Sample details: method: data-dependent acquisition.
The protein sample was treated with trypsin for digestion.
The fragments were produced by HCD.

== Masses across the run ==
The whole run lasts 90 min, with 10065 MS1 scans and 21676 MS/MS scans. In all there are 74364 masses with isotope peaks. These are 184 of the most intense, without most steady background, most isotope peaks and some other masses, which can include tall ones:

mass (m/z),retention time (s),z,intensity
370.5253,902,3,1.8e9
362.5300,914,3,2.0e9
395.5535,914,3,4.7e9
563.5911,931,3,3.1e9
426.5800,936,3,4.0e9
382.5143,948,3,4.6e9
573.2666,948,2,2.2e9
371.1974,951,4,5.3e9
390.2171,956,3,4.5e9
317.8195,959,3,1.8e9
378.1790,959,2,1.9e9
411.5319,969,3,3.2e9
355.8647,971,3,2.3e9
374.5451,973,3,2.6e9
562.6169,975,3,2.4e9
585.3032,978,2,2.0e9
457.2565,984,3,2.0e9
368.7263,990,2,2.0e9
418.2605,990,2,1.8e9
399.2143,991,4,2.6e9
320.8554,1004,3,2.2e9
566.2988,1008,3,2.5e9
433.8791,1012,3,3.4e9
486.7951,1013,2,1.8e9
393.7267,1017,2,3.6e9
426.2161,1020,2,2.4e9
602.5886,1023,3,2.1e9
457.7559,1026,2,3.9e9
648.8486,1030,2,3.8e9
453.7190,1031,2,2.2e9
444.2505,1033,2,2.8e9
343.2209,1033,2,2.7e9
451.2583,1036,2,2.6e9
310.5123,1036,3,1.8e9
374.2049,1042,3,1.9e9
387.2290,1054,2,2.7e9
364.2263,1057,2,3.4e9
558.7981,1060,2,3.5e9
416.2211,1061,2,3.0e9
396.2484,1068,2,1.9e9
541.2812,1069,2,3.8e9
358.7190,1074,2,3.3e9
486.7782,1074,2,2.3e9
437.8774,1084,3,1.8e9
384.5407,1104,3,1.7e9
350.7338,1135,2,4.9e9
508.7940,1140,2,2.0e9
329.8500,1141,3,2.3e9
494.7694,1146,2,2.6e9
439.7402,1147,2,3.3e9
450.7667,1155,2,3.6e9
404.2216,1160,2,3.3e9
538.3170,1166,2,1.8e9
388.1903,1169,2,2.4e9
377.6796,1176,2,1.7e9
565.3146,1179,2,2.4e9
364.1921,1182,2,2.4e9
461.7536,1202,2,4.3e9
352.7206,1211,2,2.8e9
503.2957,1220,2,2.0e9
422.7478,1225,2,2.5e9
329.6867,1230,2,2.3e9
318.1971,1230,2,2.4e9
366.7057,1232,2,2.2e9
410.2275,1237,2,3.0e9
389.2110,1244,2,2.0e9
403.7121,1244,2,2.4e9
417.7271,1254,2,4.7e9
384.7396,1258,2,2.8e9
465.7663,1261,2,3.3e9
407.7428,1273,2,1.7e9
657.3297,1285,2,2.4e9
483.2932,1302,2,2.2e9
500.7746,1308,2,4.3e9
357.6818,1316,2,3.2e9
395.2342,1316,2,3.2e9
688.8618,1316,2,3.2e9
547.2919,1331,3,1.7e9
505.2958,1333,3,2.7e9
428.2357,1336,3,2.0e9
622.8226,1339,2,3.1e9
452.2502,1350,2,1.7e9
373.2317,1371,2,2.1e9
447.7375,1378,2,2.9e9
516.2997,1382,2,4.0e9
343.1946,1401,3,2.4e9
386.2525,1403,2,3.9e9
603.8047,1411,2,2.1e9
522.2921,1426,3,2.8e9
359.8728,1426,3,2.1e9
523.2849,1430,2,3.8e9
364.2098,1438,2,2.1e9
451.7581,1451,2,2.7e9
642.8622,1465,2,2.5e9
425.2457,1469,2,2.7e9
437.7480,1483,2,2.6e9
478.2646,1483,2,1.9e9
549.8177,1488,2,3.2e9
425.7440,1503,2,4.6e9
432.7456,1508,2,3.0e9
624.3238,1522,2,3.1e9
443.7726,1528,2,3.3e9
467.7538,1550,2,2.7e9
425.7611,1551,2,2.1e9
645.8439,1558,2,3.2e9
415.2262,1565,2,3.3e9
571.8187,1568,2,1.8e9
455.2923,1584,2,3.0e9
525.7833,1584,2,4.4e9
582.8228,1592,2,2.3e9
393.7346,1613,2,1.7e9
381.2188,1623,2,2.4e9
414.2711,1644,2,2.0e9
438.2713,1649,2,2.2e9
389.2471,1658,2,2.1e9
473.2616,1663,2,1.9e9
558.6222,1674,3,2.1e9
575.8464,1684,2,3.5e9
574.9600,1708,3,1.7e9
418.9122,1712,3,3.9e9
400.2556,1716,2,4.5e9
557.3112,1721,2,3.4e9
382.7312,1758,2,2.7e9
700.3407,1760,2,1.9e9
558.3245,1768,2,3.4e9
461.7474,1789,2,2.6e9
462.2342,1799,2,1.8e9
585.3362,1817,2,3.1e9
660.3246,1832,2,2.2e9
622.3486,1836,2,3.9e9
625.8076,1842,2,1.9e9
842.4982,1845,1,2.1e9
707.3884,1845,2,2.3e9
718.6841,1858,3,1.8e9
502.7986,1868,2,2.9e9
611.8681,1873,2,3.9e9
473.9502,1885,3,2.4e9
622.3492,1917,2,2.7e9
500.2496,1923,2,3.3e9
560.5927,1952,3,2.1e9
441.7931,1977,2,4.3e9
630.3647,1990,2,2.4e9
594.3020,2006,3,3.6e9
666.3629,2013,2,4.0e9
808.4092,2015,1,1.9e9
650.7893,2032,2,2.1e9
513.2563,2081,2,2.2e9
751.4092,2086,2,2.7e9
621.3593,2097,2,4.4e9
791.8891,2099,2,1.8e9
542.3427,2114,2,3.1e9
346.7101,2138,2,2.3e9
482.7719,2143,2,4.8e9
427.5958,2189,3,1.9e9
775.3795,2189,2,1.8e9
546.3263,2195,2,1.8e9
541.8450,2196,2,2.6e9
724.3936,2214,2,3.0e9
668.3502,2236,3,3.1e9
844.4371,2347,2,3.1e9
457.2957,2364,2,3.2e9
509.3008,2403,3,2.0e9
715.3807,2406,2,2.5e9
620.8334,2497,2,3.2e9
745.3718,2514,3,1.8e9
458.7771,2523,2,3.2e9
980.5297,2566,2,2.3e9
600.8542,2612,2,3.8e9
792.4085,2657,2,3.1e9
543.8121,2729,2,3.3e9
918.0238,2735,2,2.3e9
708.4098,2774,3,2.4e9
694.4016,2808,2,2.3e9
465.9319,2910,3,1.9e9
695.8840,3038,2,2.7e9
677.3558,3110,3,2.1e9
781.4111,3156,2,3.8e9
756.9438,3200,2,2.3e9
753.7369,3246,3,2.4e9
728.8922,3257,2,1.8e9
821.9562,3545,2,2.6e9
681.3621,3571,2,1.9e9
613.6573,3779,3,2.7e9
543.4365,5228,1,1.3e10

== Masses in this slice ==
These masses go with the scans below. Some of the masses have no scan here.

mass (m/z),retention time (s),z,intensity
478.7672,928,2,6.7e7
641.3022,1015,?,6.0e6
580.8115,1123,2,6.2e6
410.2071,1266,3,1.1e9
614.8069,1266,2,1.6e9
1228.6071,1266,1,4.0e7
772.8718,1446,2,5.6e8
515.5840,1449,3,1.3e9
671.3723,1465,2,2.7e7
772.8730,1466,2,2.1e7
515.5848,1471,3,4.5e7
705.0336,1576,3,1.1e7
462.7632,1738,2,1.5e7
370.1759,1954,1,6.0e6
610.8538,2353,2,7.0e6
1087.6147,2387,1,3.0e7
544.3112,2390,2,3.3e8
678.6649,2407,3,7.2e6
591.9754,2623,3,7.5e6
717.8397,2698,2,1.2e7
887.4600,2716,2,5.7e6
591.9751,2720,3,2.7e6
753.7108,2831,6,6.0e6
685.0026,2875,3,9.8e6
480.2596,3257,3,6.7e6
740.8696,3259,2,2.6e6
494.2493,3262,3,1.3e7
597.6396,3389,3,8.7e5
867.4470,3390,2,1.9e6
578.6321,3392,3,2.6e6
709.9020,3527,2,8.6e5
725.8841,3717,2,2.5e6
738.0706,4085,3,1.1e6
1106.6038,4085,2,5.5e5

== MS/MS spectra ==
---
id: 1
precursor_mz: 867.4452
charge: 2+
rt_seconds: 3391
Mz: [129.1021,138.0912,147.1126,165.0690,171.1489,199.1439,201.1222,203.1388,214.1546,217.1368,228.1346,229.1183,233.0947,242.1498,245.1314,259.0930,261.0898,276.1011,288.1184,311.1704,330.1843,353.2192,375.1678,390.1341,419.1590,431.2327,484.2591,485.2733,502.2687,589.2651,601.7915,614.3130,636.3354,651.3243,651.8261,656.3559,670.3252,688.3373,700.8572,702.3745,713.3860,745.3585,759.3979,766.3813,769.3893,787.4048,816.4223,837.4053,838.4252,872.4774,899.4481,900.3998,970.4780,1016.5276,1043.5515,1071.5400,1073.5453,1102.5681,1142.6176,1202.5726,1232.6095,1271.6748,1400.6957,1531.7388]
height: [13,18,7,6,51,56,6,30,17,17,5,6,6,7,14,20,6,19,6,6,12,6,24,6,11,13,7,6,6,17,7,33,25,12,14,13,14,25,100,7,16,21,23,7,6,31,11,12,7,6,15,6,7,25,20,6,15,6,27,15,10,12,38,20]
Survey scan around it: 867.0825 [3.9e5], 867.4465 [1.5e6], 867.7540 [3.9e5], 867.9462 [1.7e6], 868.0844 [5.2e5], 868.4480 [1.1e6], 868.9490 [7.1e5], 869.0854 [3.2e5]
Leading candidate: VVMTADAVKQVEEMLA - 99%
Peak labels: y2 at 203.1388; y11 at 1232.6095; b2 at 199.1439; b3 at 330.1843; b4 at 431.2327; b5 at 502.2687; b7 at 688.3373; b8 at 787.4048; b10 at 1043.5515; b11 at 1142.6176; b12 at 1271.6748; b12 2+ at 636.3354; b13 at 1400.6957; b13 2+ at 700.8572; b14 at 1531.7388; b14 2+ at 766.3813; b5-H2O at 484.2591; b7-H2O at 670.3252; b8-H2O at 769.3893; a2 at 171.1489; internal-VE-CO at 201.1222; internal-ML-CO at 217.1368; internal-QV at 228.1346; internal-VE at 229.1183; internal-MT at 233.0947; internal-ML at 245.1314; internal-EE at 259.0930; internal-EM at 261.0898; internal-TAD at 288.1184; internal-EEM at 390.1341; internal-MTAD at 419.1590; internal-KQVE at 485.2733

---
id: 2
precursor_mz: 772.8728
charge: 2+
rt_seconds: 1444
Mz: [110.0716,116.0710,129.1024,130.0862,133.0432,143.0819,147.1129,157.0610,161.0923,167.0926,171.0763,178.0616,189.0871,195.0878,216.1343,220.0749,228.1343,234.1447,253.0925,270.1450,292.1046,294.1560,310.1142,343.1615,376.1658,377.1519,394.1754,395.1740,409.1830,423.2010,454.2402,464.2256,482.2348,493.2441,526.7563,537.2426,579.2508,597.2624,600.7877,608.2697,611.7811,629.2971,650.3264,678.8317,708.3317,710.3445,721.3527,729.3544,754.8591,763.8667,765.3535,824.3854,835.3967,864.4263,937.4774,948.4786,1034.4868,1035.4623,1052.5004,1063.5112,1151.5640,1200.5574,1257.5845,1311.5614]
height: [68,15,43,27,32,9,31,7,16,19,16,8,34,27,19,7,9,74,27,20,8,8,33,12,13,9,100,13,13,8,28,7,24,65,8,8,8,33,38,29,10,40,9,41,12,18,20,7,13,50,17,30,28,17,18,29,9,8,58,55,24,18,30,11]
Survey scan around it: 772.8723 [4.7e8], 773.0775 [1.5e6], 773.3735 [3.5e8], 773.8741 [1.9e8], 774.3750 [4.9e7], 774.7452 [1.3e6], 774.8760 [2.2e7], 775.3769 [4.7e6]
Leading candidate: STVGHDLNLDVC(+57.02)SK - 99%
Peak labels: y1 at 147.1129; y2 at 234.1447; y3 at 394.1754; y4 at 493.2441; y5 at 608.2697; y6 at 721.3527; y7 at 835.3967; y8 at 948.4786; y9 at 1063.5112; y10 at 1200.5574; y10 2+ at 600.7877; y11 at 1257.5845; y11 2+ at 629.2971; y12 2+ at 678.8317; y13 2+ at 729.3544; b2 at 189.0871; b5 at 482.2348; b6 at 597.2624; b7 at 710.3445; b8 at 824.3854; b9 at 937.4774; b10 at 1052.5004; b10 2+ at 526.7563; b11 at 1151.5640; y1-H2O at 129.1024; y1-NH3 at 130.0862; y2-H2O at 216.1343; y3-H2O at 376.1658; y3-NH3 at 377.1519; b2-H2O at 171.0763; b3-H2O at 270.1450; b5-H2O at 464.2256; b6-H2O at 579.2508; b10-H2O at 1034.4868; b10-NH3 at 1035.4623; a2 at 161.0923; a5 at 454.2402; precursor-H2O 2+ at 763.8667; internal-GH-CO at 167.0926; internal-GH at 195.0878; internal-LN at 228.1343; internal-HD at 253.0925; internal-VGH at 294.1560; internal-GHD at 310.1142; internal-DLN at 343.1615; internal-VGHD at 409.1830; internal-GHDL at 423.2010; immonium H at 110.0716; immonium C(cam) at 133.0432

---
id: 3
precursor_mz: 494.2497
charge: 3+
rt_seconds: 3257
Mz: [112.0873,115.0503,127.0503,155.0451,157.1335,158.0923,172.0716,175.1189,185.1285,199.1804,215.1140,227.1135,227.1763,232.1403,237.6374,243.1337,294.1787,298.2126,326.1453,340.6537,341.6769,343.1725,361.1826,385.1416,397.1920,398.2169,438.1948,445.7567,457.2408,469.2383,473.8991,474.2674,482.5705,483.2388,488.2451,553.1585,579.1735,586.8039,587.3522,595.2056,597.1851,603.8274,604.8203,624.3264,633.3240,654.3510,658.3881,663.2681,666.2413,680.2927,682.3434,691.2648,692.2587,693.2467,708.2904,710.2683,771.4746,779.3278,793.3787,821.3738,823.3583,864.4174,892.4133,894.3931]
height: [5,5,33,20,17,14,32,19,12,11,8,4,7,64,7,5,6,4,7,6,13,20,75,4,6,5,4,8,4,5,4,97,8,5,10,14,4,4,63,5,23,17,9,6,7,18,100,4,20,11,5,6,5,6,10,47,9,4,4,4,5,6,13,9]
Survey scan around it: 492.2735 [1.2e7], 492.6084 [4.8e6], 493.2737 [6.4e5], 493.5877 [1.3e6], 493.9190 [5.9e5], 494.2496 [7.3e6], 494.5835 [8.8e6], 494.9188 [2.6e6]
Leading candidate: GNTGENLLALLEGR with an aluminium ion in place of three protons (+23.958 Da); the site is not settled - 90%
Peak labels: y1 at 175.1189; y2 at 232.1403; y3 at 361.1826; y4 at 474.2674; y4 2+ at 237.6374; y5 at 587.3522; y5 2+ at 294.1787; y6 at 658.3881; y7 at 771.4746; y11 2+ at 604.8203; b2 at 172.0716; b6 at 597.1851; b7 at 710.2683; b8 at 823.3583; b9 at 894.3931; y1-NH3 at 158.0923; y2-NH3 at 215.1140; y3-H2O at 343.1725; y4-NH3 at 457.2408; b2-NH3 at 155.0451; b6-H2O at 579.1735; b7-H2O at 692.2587; b7-NH3 at 693.2467; precursor-H2O 3+ at 488.2451; internal-LA-CO at 157.1335; internal-LA at 185.1285; internal-LL-CO at 199.1804; internal-LL at 227.1763; internal-LE at 243.1337; internal-LLA at 298.2126; immonium R-NH3 at 112.0873

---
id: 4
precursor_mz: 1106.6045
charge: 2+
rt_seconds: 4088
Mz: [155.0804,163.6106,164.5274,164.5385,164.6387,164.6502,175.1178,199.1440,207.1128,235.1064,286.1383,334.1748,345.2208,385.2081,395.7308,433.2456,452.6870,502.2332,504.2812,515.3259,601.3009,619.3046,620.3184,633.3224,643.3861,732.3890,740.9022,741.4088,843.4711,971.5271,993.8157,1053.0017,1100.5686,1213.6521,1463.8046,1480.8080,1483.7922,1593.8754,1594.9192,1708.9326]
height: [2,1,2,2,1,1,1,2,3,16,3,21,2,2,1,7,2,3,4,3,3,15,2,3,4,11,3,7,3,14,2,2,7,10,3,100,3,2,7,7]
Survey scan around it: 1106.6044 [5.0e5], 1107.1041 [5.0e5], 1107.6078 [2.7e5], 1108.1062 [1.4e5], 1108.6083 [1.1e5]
Leading candidate: SFVVADIPGLIEGAAEGAGLGIR - 99%
Peak labels: y1 at 175.1178; y3 at 345.2208; y5 at 515.3259; y7 at 643.3861; y9 at 843.4711; y11 at 971.5271; y12 at 1100.5686; y13 at 1213.6521; y16 at 1480.8080; y16 2+ at 740.9022; y17 at 1593.8754; y18 at 1708.9326; b2 at 235.1064; b3 at 334.1748; b4 at 433.2456; b5 at 504.2812; b6 at 619.3046; b7 at 732.3890; y16-NH3 at 1463.8046; b6-H2O at 601.3009; a2 at 207.1128; internal-PG at 155.0804; internal-VV at 199.1440; internal-VAD at 286.1383; internal-VVAD at 385.2081

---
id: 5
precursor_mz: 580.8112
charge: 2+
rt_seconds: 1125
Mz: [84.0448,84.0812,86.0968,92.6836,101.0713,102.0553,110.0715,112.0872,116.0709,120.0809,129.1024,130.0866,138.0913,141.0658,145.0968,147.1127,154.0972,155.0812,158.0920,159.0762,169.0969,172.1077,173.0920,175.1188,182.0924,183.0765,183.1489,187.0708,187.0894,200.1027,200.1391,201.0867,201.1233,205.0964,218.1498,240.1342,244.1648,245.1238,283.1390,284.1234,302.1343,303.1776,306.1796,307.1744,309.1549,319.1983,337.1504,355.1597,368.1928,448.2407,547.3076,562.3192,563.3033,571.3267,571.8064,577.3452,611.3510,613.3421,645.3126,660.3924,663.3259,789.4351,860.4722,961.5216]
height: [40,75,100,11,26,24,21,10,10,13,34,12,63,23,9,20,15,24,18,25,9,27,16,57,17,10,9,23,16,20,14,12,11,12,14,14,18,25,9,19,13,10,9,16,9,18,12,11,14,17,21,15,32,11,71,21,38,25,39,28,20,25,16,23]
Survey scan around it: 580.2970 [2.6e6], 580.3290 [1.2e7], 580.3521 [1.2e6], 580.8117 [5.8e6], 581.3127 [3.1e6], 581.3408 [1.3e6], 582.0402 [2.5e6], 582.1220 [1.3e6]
Leading candidate: QATAEIVETAK - 99%
Peak labels: y1 at 147.1127; y2 at 218.1498; y3 at 319.1983; y4 at 448.2407; y5 at 547.3076; y6 at 660.3924; y7 at 789.4351; y8 at 860.4722; y9 at 961.5216; b2 at 200.1027; y1-H2O at 129.1024; y1-NH3 at 130.0866; y2-H2O at 200.1391; y2-NH3 at 201.1233; b2-H2O at 182.0924; b2-NH3 at 183.0765; b3-H2O at 283.1390; b3-NH3 at 284.1234; b4-NH3 at 355.1597; a1 at 101.0713; a2 at 172.1077; precursor-H2O 2+ at 571.8064; internal-TAE at 302.1343; immonium E-H2O at 84.0448; immonium K-NH3 at 84.0812; immonium L/I at 86.0968; immonium E at 102.0553

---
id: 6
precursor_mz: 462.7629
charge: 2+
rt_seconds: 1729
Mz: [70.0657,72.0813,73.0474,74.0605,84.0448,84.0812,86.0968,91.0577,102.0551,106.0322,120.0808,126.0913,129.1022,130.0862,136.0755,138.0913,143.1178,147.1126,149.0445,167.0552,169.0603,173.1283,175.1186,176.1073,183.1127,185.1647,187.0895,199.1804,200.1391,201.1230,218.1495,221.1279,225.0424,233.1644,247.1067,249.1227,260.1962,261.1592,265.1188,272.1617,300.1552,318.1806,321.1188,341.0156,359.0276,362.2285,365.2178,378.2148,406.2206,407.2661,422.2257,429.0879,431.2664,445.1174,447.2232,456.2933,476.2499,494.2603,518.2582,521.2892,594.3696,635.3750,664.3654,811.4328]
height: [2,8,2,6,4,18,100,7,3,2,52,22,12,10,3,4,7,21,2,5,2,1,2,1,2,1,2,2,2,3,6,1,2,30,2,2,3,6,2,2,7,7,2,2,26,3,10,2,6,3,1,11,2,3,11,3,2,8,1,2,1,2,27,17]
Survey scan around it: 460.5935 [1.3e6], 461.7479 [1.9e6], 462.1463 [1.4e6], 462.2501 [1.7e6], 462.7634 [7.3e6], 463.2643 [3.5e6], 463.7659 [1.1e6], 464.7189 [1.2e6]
Leading candidate: LFK(+42.01)EFAK - 90%
Peak labels: y1 at 147.1126; y2 at 218.1495; y3 at 365.2178; y4 at 494.2603; y5 at 664.3654; y6 at 811.4328; y6 2+ at 406.2206; b2 at 261.1592; b3 at 431.2664; y1-H2O at 129.1022; y1-NH3 at 130.0862; y2-H2O at 200.1391; y2-NH3 at 201.1230; y4-H2O at 476.2499; a2 at 233.1644; internal-K(+42.01)E-CO at 272.1617; internal-K(+42.01)E at 300.1552; internal-FK(+42.01) at 318.1806; internal-FK(+42.01)E at 447.2232; internal-K(+42.01)EFA at 518.2582; immonium E-H2O at 84.0448; immonium K-NH3 at 84.0812; immonium L/I at 86.0968; immonium E at 102.0551; immonium F at 120.0808; immonium K(ac)-NH3 at 126.0913; immonium K(ac) at 143.1178

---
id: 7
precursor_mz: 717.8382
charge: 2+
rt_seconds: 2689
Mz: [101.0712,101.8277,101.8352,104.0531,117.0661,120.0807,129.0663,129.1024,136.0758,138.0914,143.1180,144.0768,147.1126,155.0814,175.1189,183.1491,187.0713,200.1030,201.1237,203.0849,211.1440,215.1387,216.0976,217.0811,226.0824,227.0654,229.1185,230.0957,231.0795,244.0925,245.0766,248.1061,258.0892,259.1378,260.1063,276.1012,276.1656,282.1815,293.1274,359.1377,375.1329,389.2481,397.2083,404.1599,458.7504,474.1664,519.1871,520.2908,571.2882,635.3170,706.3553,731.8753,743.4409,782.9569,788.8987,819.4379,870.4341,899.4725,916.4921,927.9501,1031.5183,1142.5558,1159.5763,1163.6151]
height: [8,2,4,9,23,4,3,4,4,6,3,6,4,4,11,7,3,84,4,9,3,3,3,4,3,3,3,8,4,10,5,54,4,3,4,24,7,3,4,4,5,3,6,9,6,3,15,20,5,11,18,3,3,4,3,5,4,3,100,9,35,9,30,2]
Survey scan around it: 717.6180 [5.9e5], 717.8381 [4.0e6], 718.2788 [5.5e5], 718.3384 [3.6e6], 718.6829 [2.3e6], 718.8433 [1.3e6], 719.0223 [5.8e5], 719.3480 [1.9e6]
Leading candidate: (+57.02)-SMQDPIADMLTR - 65%; or SM(+57.02)QDPIADMLTR - 10%
Same sequence; the site is what is uncertain.
Peak labels (first sequence): y1 at 175.1189; y2 at 276.1656; y3 at 389.2481; y4 at 520.2908; y5 at 635.3170; y6 at 706.3553; y7 at 819.4379; y8 at 916.4921; y8 2+ at 458.7504; y9 at 1031.5183; y10 at 1159.5763; b2 at 276.1012; b3 at 404.1599; b4 at 519.1871; y2-NH3 at 259.1378; y8-NH3 at 899.4725; y10-NH3 at 1142.5558; y10-H2O 2+ at 571.2882; b2-H2O at 258.0892; a1 at 117.0661; a2 at 248.1061; internal-PI-CO at 183.1491; internal-AD at 187.0713; internal-PI at 211.1440; internal-LT at 215.1387; internal-QD-CO at 216.0976; internal-QD at 244.0925; internal-MQ at 260.1063; internal-PIA at 282.1815; internal-MQD at 375.1329; internal-DPIA at 397.2083; immonium Q at 101.0712; immonium M at 104.0531

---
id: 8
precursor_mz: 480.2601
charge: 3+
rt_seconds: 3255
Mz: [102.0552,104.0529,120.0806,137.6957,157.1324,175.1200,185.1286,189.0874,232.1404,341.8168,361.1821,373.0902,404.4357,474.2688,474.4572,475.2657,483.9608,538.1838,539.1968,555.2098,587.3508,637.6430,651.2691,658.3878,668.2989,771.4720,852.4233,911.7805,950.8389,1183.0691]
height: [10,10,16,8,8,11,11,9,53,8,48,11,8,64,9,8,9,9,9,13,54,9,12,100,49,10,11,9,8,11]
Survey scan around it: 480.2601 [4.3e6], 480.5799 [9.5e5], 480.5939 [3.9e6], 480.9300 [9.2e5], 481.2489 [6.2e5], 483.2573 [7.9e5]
Leading candidate: GNT(-18.01)GENLLALLEGR - 50%; or GNTGE(-18.01)NLLALLEGR - 35%
Same sequence; the site is what is uncertain.
Peak labels (first sequence): y1 at 175.1200; y2 at 232.1404; y3 at 361.1821; y4 at 474.2688; y5 at 587.3508; y6 at 658.3878; y7 at 771.4720; b6 at 555.2098; b7 at 668.2989; b9 at 852.4233; b6-NH3 at 538.1838; b7-NH3 at 651.2691; internal-LA-CO at 157.1324; internal-LA at 185.1286; immonium E at 102.0552

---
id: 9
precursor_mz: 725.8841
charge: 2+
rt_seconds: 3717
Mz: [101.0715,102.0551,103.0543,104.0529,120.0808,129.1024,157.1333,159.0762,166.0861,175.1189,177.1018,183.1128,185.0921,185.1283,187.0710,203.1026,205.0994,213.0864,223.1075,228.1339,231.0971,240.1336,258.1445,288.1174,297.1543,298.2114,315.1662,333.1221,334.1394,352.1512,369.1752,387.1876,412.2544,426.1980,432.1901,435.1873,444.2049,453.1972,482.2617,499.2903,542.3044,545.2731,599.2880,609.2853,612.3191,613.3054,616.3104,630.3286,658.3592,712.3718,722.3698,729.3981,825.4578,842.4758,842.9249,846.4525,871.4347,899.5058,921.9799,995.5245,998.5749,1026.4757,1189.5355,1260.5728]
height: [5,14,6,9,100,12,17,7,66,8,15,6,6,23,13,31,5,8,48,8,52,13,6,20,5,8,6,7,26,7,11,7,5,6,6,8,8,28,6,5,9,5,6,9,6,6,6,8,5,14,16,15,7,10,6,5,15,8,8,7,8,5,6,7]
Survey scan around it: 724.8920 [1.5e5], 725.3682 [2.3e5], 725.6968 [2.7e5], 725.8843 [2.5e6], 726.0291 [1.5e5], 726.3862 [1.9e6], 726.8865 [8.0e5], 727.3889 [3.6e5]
Leading candidate: ALLNSMVIGVTEGF - 99%
Peak labels: y1 at 166.0861; y2 at 223.1075; y3 at 352.1512; y4 at 453.1972; y6 at 609.2853; y7 at 722.3698; b2 at 185.1283; b3 at 298.2114; b4 at 412.2544; b5 at 499.2903; b6 at 630.3286; b7 at 729.3981; b8 at 842.4758; b9 at 899.5058; b10 at 998.5749; y3-H2O at 334.1394; y4-H2O at 435.1873; b5-NH3 at 482.2617; b6-H2O at 612.3191; b6-NH3 at 613.3054; b7-NH3 at 712.3718; b8-NH3 at 825.4578; a2 at 157.1333; internal-EG-CO at 159.0762; internal-EG at 187.0710; internal-TE-CO at 203.1026; internal-TE-H2O at 213.0864; internal-LN at 228.1339; internal-TE at 231.0971; internal-GVT-H2O at 240.1336; internal-GVT at 258.1445; internal-TEG at 288.1174; internal-LNS-H2O at 297.1543; internal-LNS at 315.1662; internal-NSM at 333.1221; internal-GVTE at 387.1876; internal-NSMV at 432.1901; immonium E at 102.0551; immonium M at 104.0529; immonium F at 120.0808

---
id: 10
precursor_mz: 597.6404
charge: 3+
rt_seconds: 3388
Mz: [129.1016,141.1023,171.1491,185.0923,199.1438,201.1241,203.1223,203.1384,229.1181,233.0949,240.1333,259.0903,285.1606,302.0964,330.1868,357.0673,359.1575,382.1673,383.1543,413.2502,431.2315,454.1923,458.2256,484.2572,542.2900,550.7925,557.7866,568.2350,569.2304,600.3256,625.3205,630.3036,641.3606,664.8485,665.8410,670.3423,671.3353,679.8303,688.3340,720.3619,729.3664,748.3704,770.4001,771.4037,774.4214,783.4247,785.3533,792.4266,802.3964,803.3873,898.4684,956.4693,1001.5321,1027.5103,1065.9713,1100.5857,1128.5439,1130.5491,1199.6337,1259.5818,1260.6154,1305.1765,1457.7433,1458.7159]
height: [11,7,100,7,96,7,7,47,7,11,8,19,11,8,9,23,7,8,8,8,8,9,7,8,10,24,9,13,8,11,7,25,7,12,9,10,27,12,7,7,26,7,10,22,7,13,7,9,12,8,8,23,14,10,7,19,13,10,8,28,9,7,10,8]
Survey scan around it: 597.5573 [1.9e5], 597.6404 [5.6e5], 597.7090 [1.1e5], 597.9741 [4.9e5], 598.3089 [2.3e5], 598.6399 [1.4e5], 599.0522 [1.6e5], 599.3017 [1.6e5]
Against scan 1, this peptide measures about 57.02 Da heavier. Shared peaks include scan 1's b2, b3, b4, b7 and y2. Shifted by that mass, divided by the ion's charge: scan 1's b10 to 1100.5857, b11 to 1199.6337, b12 2+ to 664.8485, b13 to 1457.7433, b13 2+ to 729.3664.
Leading candidate: VVMTADAVK(+57.02)QVEEMLA - 70%
Peak labels: y2 at 203.1384; b2 at 199.1438; b3 at 330.1868; b4 at 431.2315; b7 at 688.3340; b10 at 1100.5857; b10 2+ at 550.7925; b11 at 1199.6337; b11 2+ at 600.3256; b12 2+ at 664.8485; b13 at 1457.7433; b13 2+ at 729.3664; b5-H2O at 484.2572; b13-H2O 2+ at 720.3619; a2 at 171.1491; internal-VE-CO at 201.1241; internal-VE at 229.1181; internal-MT at 233.0949; internal-EE at 259.0903; internal-TADA at 359.1575; internal-VK(+57.02)Q at 413.2502; internal-K(+57.02)QVE at 542.2900

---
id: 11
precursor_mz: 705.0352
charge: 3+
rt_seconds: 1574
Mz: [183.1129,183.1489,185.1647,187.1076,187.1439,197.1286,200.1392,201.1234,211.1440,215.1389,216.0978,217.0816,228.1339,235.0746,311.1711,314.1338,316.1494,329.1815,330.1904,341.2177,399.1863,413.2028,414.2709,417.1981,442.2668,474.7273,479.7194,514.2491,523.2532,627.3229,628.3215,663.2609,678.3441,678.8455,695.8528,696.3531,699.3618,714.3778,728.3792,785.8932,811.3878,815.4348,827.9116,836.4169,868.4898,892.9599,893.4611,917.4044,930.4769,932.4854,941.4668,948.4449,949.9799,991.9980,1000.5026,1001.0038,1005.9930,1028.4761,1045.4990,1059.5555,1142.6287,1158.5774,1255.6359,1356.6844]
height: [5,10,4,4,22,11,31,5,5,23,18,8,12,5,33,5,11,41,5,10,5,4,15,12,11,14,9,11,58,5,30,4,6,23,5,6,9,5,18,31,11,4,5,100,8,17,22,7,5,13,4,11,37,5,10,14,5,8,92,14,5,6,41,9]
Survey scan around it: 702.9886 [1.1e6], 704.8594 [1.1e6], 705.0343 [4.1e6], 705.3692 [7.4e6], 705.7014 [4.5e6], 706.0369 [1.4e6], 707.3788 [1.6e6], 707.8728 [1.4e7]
Leading candidate: ITNITDVTPIPHN(-17.03)GC(+57.02)RPPK - 75%
Peak labels: y3 at 341.2177; y6 at 714.3778; y7 at 811.3878; y8 at 948.4449; y8 2+ at 474.7273; y9 at 1045.4990; y9 2+ at 523.2532; y10 at 1158.5774; y11 at 1255.6359; y11 2+ at 628.3215; y12 at 1356.6844; y12 2+ at 678.8455; y13 2+ at 728.3792; y14 2+ at 785.8932; y15 2+ at 836.4169; y16 2+ at 892.9599; y17 2+ at 949.9799; y18 2+ at 1000.5026; b2 at 215.1389; b3 at 329.1815; b4 at 442.2668; y9-NH3 at 1028.4761; y15-NH3 2+ at 827.9116; y17-NH3 2+ at 941.4668; y18-NH3 2+ at 991.9980; b2-H2O at 197.1286; b3-H2O at 311.1711; a2 at 187.1439; a4 at 414.2709; precursor-NH3 3+ at 699.3618; internal-VT-H2O at 183.1129; internal-PI-CO at 183.1489; internal-NI-CO at 200.1392; internal-VT at 201.1234; internal-PI at 211.1440; internal-TN at 216.0978; internal-TD at 217.0816; internal-NI at 228.1339; internal-TDV at 316.1494; internal-DVTP at 413.2028; internal-TDVT at 417.1981; y16 2+ isotope at 893.4611; y18 2+ isotope at 1001.0038

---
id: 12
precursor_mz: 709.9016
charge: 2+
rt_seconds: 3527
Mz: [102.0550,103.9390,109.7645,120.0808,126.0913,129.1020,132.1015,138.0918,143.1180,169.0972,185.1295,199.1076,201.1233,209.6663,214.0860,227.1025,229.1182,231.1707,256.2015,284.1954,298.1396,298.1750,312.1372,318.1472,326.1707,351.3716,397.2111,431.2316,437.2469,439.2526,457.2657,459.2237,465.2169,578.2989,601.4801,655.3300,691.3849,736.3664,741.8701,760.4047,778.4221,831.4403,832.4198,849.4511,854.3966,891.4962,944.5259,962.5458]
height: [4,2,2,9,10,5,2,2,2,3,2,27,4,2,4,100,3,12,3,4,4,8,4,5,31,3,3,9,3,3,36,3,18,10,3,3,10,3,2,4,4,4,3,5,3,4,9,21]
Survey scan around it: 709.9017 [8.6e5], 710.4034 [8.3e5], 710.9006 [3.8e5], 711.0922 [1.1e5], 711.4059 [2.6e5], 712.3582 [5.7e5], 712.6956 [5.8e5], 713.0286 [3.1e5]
Leading candidate: FM(+15.99)K(+42.01)IISLAPEVL - 85%
Peak labels: y1 at 132.1015; y2 at 231.1707; y4 at 457.2657; b3 at 465.2169; b4 at 578.2989; b5 at 691.3849; b6 at 778.4221; b7 at 891.4962; b8 at 962.5458; y4-H2O at 439.2526; b6-H2O at 760.4047; b7-H2O 2+ at 437.2469; b8-H2O at 944.5259; internal-APE at 298.1396; internal-PEV at 326.1707; internal-APEV at 397.2111; internal-M(+15.99)K(+42.01)I at 431.2316; immonium E at 102.0550; immonium F at 120.0808; immonium K(ac)-NH3 at 126.0913; immonium K(ac) at 143.1180

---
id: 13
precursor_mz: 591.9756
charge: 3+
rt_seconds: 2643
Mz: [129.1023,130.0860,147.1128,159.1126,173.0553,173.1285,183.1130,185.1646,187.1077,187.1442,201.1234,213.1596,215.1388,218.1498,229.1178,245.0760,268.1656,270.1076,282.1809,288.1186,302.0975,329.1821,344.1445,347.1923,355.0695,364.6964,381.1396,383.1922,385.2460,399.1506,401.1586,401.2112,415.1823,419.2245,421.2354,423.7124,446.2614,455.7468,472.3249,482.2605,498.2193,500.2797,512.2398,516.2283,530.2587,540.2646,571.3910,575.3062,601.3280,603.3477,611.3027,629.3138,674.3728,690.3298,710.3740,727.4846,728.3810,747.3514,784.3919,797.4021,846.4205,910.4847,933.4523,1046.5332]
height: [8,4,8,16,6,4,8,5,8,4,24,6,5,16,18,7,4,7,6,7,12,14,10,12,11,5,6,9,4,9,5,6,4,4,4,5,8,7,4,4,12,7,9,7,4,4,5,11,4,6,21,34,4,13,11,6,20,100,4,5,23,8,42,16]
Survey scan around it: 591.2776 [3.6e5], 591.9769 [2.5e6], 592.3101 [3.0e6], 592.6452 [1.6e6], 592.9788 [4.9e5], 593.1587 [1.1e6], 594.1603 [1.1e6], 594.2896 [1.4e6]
Leading candidate: VEDATLVLSVGDEVEAK - 99%
Peak labels: y1 at 147.1128; y2 at 218.1498; y3 at 347.1923; y4 at 446.2614; y5 at 575.3062; y6 at 690.3298; y7 at 747.3514; y8 at 846.4205; y8 2+ at 423.7124; y9 at 933.4523; y10 at 1046.5332; b2 at 229.1178; b3 at 344.1445; b4 at 415.1823; b5 at 516.2283; b6 at 629.3138; b7 at 728.3810; y1-H2O at 129.1023; y1-NH3 at 130.0860; y3-H2O at 329.1821; b5-H2O at 498.2193; b6-H2O at 611.3027; b7-H2O at 710.3740; b9-H2O at 910.4847; a2 at 201.1234; internal-SV-CO at 159.1126; internal-GD at 173.0553; internal-LV-CO at 185.1646; internal-SV at 187.1077; internal-TL-CO at 187.1442; internal-LV at 213.1596; internal-TL at 215.1388; internal-ED at 245.0760; internal-DAT-H2O at 270.1076; internal-DAT at 288.1186; internal-GDE at 302.0975; internal-ATLV at 385.2460

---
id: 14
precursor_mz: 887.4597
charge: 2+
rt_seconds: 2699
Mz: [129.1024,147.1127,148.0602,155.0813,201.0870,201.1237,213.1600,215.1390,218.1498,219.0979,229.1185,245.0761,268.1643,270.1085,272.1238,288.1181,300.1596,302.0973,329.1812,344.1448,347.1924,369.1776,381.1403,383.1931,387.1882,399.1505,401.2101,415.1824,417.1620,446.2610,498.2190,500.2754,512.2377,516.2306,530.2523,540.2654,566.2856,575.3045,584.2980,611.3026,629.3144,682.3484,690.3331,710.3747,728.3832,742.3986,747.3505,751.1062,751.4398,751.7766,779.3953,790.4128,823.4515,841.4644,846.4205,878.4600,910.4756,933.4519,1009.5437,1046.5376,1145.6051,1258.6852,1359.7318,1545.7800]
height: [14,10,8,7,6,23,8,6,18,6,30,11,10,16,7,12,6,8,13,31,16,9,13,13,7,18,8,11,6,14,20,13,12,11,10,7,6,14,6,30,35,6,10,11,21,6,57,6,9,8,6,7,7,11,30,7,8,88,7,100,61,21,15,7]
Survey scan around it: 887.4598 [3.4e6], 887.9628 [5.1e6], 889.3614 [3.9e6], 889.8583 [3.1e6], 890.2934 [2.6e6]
The same neutral mass as scan 13, at another charge. The peaks in common include scan 13's y3, y4, y5, y6, y7, y8, y9 and y10.
Leading candidate: VEDATLVLSVGDEVEAK - 99%
Peak labels: y1 at 147.1127; y2 at 218.1498; y3 at 347.1924; y4 at 446.2610; y5 at 575.3045; y6 at 690.3331; y7 at 747.3505; y8 at 846.4205; y9 at 933.4519; y10 at 1046.5376; y11 at 1145.6051; y12 at 1258.6852; y13 at 1359.7318; b2 at 229.1185; b3 at 344.1448; b4 at 415.1824; b5 at 516.2306; b6 at 629.3144; b7 at 728.3832; b8 at 841.4644; y1-H2O at 129.1024; y3-H2O at 329.1812; b5-H2O at 498.2190; b6-H2O at 611.3026; b7-H2O at 710.3747; b8-H2O at 823.4515; a2 at 201.1237; a4 at 387.1882; precursor-H2O 2+ at 878.4600; internal-EA at 201.0870; internal-LV at 213.1600; internal-TL at 215.1390; internal-ED at 245.0761; internal-DAT-H2O at 270.1085; internal-VGD at 272.1238; internal-DAT at 288.1181; internal-GDE at 302.0973; internal-EDAT at 417.1620

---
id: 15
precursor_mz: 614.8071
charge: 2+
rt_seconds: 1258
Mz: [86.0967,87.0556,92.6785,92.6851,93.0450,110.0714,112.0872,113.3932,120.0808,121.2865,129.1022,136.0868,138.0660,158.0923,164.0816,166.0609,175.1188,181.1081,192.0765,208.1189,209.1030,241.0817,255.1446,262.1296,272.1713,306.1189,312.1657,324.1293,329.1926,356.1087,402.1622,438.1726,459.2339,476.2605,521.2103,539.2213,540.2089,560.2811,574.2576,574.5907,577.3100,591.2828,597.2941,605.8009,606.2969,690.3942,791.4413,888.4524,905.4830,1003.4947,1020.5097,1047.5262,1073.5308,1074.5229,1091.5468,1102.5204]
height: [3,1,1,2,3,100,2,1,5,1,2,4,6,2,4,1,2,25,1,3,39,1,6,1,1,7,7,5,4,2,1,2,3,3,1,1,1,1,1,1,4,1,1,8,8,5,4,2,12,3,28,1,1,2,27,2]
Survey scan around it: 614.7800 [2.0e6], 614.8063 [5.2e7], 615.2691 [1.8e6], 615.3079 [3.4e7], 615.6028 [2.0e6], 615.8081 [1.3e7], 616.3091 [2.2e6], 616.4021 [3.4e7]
Leading candidate: HADNTLTFGPR - 99%
Peak labels: y1 at 175.1188; y2 at 272.1713; y3 at 329.1926; y4 at 476.2605; y5 at 577.3100; y6 at 690.3942; y7 at 791.4413; y8 at 905.4830; y9 at 1020.5097; y10 at 1091.5468; b2 at 209.1030; b3 at 324.1293; b4 at 438.1726; b5 at 539.2213; y1-NH3 at 158.0923; y2-NH3 at 255.1446; y3-NH3 at 312.1657; y4-NH3 at 459.2339; y5-NH3 at 560.2811; y8-NH3 at 888.4524; y10-H2O at 1073.5308; y10-NH3 at 1074.5229; b3-H2O at 306.1189; b5-H2O at 521.2103; a2 at 181.1081; precursor-H2O 2+ at 605.8009; precursor-NH3 2+ at 606.2969; internal-ADNT at 402.1622; immonium L/I at 86.0967; immonium N at 87.0556; immonium H at 110.0714; immonium R-NH3 at 112.0872; immonium F at 120.0808

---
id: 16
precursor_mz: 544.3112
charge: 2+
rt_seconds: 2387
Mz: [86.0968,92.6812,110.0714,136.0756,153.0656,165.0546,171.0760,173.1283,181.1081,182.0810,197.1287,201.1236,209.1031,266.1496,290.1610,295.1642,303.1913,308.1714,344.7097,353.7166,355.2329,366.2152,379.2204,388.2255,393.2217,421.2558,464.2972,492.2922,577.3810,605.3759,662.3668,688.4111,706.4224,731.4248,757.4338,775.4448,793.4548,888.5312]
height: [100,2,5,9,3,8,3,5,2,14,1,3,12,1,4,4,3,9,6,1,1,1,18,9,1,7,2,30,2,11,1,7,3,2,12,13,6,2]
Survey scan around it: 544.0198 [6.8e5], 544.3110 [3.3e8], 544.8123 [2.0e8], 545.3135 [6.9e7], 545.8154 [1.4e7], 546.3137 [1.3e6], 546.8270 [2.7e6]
Leading candidate: HAVIALTSIY - 99%
Peak labels: y1 at 182.0810; y2 at 295.1642; b2 at 209.1031; b3 at 308.1714; b4 at 421.2558; b5 at 492.2922; b6 at 605.3759; b6 2+ at 303.1913; b7 at 706.4224; b7 2+ at 353.7166; b8 at 793.4548; b3-H2O at 290.1610; b7-H2O at 688.4111; b7-H2O 2+ at 344.7097; b8-H2O at 775.4448; b8-H2O 2+ at 388.2255; b9-H2O at 888.5312; a2 at 181.1081; a5 at 464.2972; a6 at 577.3810; internal-SI-CO at 173.1283; internal-SI at 201.1236; internal-AVIA at 355.2329; immonium L/I at 86.0968; immonium H at 110.0714; immonium Y at 136.0756

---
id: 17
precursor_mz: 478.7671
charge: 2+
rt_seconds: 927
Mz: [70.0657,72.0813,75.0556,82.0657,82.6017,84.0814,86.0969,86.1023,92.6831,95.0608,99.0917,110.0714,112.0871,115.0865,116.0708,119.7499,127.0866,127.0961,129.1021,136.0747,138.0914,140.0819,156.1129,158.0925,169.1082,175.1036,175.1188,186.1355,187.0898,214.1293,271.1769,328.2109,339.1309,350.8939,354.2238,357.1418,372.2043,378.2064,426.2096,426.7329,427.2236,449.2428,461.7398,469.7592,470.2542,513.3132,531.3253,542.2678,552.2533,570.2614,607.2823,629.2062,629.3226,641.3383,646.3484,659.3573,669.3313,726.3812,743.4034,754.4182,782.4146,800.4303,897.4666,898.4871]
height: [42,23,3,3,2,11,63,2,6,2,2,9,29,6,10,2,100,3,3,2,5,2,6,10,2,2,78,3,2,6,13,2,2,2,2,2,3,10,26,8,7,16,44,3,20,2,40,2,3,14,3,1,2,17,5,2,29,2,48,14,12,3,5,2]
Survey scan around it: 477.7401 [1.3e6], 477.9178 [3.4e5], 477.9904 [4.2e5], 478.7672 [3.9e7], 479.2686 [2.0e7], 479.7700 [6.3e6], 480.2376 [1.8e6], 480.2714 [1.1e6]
Leading candidate: not identified

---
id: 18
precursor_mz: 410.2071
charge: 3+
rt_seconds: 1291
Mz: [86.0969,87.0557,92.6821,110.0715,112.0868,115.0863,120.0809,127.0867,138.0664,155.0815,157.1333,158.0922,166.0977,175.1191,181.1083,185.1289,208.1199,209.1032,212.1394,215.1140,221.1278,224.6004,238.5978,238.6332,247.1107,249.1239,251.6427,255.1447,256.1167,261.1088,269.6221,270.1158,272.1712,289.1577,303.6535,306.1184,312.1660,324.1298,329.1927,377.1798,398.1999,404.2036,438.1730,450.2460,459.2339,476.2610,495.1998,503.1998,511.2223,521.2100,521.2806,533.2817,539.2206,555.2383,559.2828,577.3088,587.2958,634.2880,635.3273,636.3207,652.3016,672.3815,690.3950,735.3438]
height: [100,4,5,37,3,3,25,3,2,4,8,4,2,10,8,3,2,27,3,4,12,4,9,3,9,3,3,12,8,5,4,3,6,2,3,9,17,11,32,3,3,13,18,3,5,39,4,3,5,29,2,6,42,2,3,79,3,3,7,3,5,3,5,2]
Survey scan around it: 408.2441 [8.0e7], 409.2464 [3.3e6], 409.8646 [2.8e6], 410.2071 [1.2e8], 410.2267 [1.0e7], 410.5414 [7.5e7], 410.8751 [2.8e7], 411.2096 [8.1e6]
Same neutral mass as scan 15, at another charge. Shared peaks include that scan's b4, b5, y1, y2, y3, y4, y5 and y6.
Leading candidate: HADNTLTFGPR - 99%
Peak labels: y1 at 175.1191; y2 at 272.1712; y3 at 329.1927; y4 at 476.2610; y4 2+ at 238.6332; y5 at 577.3088; y5 2+ at 289.1577; y6 at 690.3950; b2 at 209.1032; b3 at 324.1298; b4 at 438.1730; b5 at 539.2206; b5 2+ at 270.1158; b6 at 652.3016; b7 2+ at 377.1798; y1-NH3 at 158.0922; y2-NH3 at 255.1447; y3-NH3 at 312.1660; y4-NH3 at 459.2339; y6-H2O at 672.3815; b3-H2O at 306.1184; b5-H2O at 521.2100; b5-H2O 2+ at 261.1088; b6-H2O at 634.2880; b7-H2O at 735.3438; a2 at 181.1083; a5 at 511.2223; precursor-H2O 3+ at 404.2036; internal-GP-CO at 127.0867; internal-GP at 155.0815; internal-TF-CO at 221.1278; internal-TF at 249.1239; immonium L/I at 86.0969; immonium N at 87.0557; immonium H at 110.0715; immonium R-NH3 at 112.0868; immonium F at 120.0809

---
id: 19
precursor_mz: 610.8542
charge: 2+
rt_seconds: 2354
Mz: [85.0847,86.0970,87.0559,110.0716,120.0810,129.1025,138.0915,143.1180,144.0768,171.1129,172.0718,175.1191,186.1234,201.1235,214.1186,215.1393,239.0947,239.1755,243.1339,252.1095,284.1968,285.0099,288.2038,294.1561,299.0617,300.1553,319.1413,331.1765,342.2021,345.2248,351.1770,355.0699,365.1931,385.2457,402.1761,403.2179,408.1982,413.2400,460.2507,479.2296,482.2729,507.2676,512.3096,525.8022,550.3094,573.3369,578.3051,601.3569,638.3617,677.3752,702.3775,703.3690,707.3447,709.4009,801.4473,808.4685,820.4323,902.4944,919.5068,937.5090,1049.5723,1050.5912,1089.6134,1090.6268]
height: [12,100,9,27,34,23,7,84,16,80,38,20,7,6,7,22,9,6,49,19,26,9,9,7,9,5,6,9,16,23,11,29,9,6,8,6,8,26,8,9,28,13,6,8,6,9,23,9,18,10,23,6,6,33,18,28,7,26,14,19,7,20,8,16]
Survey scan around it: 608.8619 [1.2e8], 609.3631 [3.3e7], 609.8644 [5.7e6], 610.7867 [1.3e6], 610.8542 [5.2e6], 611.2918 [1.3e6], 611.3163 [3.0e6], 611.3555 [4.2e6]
Leading candidate: AVLEVAGVHNVL - 99%
Peak labels: y4 at 482.2729; y6 at 638.3617; y7 at 709.4009; y8 at 808.4685; y9 at 937.5090; y10 at 1050.5912; y10 2+ at 525.8022; b2 at 171.1129; b3 at 284.1968; b4 at 413.2400; b5 at 512.3096; b11 at 1089.6134; y9-H2O at 919.5068; y9-H2O 2+ at 460.2507; a2 at 143.1180; a4 at 385.2457; internal-NV-CO at 186.1234; internal-NV at 214.1186; internal-LE-CO at 215.1393; internal-LE at 243.1339; internal-HN at 252.1095; internal-GVH at 294.1561; internal-EVA at 300.1553; internal-VLE at 342.2021; internal-VHN at 351.1770; internal-AGVH at 365.1931; internal-GVHN at 408.1982; immonium L/I at 86.0970; immonium N at 87.0559; immonium H at 110.0716

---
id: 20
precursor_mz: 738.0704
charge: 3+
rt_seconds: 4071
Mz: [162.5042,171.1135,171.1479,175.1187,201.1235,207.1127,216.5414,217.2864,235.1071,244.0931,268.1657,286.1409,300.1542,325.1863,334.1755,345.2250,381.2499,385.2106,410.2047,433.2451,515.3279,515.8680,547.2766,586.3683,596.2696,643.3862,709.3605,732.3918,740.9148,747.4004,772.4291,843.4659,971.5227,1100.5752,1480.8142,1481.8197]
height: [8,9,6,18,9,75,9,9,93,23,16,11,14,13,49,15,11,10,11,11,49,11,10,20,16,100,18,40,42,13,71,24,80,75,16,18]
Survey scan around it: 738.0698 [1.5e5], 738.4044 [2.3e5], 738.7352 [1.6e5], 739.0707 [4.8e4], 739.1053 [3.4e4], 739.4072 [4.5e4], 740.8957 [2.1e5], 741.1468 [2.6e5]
Same neutral mass as scan 4, at another charge and at about the same time. The peaks in common include scan 4's y3, y5, y7, y9, y11, y12, y16 and y16 2+.
Leading candidate: SFVVADIPGLIEGAAEGAGLGIR - 99%
Peak labels: y1 at 175.1187; y3 at 345.2250; y5 at 515.3279; y6 at 586.3683; y7 at 643.3862; y8 at 772.4291; y9 at 843.4659; y11 at 971.5227; y12 at 1100.5752; y16 at 1480.8142; y16 2+ at 740.9148; b2 at 235.1071; b3 at 334.1755; b4 at 433.2451; b7 at 732.3918; a2 at 207.1127; internal-VA at 171.1135; internal-IPG at 268.1657; internal-VAD at 286.1409; internal-ADI at 300.1542; internal-IPGL at 381.2499; internal-VVAD at 385.2106; y16 isotope at 1481.8197

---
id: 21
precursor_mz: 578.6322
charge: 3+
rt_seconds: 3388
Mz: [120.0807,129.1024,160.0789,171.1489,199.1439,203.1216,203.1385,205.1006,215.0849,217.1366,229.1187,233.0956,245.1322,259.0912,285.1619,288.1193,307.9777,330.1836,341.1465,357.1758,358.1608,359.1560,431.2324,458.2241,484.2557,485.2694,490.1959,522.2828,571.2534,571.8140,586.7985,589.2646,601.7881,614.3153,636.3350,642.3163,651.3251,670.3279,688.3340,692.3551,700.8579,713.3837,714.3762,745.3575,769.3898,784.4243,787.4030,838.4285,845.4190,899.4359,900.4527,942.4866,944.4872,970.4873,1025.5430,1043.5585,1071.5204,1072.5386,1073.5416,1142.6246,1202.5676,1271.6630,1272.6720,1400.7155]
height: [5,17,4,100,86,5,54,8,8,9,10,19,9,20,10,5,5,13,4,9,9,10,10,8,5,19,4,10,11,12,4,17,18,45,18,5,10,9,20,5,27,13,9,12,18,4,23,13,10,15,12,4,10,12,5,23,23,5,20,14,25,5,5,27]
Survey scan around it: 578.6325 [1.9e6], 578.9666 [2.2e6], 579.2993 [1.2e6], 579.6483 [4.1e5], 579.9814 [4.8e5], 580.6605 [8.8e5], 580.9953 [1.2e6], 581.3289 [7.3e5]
Same neutral mass as scan 1, in a different charge state and at about the same time. Shared peaks include that scan's b8, b10, b11, b12, b12 2+, b13, b13 2+ and y2.
Leading candidate: VVMTADAVKQVEEMLA - 99%
Peak labels: y2 at 203.1385; b2 at 199.1439; b3 at 330.1836; b4 at 431.2324; b7 at 688.3340; b8 at 787.4030; b10 at 1043.5585; b10 2+ at 522.2828; b11 at 1142.6246; b11 2+ at 571.8140; b12 at 1271.6630; b12 2+ at 636.3350; b13 at 1400.7155; b13 2+ at 700.8579; b5-H2O at 484.2557; b7-H2O at 670.3279; b8-H2O at 769.3898; b10-H2O at 1025.5430; b13-NH3 2+ at 692.3551; a2 at 171.1489; internal-MT-CO at 205.1006; internal-MT-H2O at 215.0849; internal-ML-CO at 217.1366; internal-VE at 229.1187; internal-MT at 233.0956; internal-ML at 245.1322; internal-EE at 259.0912; internal-TAD at 288.1193; internal-QVE at 357.1758; internal-VEE at 358.1608; internal-TADA at 359.1560; internal-KQVE at 485.2694; b12 isotope at 1272.6720

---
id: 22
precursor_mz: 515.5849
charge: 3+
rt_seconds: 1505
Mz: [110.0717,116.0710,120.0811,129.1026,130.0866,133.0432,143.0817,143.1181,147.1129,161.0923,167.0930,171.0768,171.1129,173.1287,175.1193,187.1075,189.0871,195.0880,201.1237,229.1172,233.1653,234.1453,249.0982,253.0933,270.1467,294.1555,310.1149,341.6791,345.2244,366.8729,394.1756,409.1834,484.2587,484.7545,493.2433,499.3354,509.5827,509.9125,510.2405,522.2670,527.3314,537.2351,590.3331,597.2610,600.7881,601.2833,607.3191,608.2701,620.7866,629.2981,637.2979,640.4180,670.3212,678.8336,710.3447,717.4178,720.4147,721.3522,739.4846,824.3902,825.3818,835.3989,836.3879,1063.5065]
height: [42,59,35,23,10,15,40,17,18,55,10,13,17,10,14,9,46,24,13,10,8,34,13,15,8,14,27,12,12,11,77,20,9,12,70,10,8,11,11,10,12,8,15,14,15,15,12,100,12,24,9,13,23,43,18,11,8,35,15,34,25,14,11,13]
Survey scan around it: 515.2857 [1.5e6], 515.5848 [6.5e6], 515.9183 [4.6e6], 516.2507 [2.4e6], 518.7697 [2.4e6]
The same neutral mass as scan 2, in a different charge state. Recurring here: scan 2's y4, y5, y6, y7, y9, y10 2+, y11 2+ and y12 2+.
Leading candidate: STVGHDLNLDVC(+57.02)SK - 99%
Peak labels: y1 at 147.1129; y2 at 234.1453; y3 at 394.1756; y4 at 493.2433; y5 at 608.2701; y6 at 721.3522; y7 at 835.3989; y9 at 1063.5065; y10 2+ at 600.7881; y11 2+ at 629.2981; y12 2+ at 678.8336; b2 at 189.0871; b6 at 597.2610; b7 at 710.3447; b8 at 824.3902; y1-H2O at 129.1026; y1-NH3 at 130.0866; y11-NH3 2+ at 620.7866; y12-NH3 2+ at 670.3212; b2-H2O at 171.0768; b3-H2O at 270.1467; a2 at 161.0923; precursor-H2O 3+ at 509.5827; precursor-NH3 3+ at 509.9125; internal-GH-CO at 167.0930; internal-TV-CO at 173.1287; internal-GH at 195.0880; internal-TV at 201.1237; internal-DL at 229.1172; internal-HD at 253.0933; internal-VGH at 294.1555; internal-GHD at 310.1149; internal-VGHD at 409.1834; immonium H at 110.0717; immonium C(cam) at 133.0432

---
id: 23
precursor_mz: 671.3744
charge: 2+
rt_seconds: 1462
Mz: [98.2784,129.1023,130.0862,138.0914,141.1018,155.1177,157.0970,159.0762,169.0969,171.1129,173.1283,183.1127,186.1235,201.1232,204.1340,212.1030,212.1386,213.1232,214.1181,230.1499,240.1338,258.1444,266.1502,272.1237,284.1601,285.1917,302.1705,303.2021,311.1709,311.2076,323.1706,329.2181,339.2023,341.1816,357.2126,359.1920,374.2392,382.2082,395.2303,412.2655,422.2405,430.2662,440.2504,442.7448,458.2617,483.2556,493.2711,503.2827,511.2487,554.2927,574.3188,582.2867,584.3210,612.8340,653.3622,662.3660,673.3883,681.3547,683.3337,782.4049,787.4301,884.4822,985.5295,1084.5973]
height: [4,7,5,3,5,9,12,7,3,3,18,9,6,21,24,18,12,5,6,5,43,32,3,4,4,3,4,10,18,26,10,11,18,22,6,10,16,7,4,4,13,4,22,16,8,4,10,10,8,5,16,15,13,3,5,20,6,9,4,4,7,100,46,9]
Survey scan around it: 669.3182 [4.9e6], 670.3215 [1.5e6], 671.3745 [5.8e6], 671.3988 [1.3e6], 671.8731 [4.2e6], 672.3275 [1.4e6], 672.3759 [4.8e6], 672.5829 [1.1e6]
Leading candidate: not identified

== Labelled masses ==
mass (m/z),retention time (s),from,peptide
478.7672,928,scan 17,unknown
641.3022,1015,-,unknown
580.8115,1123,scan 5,QATAEIVETAK
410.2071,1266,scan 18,HADNTLTFGPR
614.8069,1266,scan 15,HADNTLTFGPR
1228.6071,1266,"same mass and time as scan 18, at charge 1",HADNTLTFGPR
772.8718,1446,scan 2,STVGHDLNLDVC(+57.02)SK
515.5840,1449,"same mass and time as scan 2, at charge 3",STVGHDLNLDVC(+57.02)SK
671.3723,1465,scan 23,unknown
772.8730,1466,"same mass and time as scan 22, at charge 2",STVGHDLNLDVC(+57.02)SK
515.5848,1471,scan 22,STVGHDLNLDVC(+57.02)SK
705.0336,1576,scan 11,ITNITDVTPIPHN(-17.03)GC(+57.02)RPPK (uncertain)
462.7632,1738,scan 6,LFK(+42.01)EFAK
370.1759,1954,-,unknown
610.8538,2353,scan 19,AVLEVAGVHNVL
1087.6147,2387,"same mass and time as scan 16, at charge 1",HAVIALTSIY
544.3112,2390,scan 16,HAVIALTSIY
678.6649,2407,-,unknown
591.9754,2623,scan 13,VEDATLVLSVGDEVEAK
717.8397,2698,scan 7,(+57.02)-SMQDPIADMLTR (uncertain)
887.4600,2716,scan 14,VEDATLVLSVGDEVEAK
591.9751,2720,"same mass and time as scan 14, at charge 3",VEDATLVLSVGDEVEAK
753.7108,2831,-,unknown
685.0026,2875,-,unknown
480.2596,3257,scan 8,GNT(-18.01)GENLLALLEGR (site uncertain)
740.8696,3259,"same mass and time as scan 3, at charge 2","GNTGENLLALLEGR plus an aluminium ion in place of three protons (+23.958 Da), site not determined"
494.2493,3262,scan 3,GNTGENLLALLEGR + an aluminium ion in place of three protons (+23.958 Da) (site open)
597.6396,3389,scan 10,VVMTADAVK(+57.02)QVEEMLA (uncertain)
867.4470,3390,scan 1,VVMTADAVKQVEEMLA
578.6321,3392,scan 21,VVMTADAVKQVEEMLA
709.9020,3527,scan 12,FM(+15.99)K(+42.01)IISLAPEVL
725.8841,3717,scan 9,ALLNSMVIGVTEGF
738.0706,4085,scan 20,SFVVADIPGLIEGAAEGAGLGIR
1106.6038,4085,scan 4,SFVVADIPGLIEGAAEGAGLGIR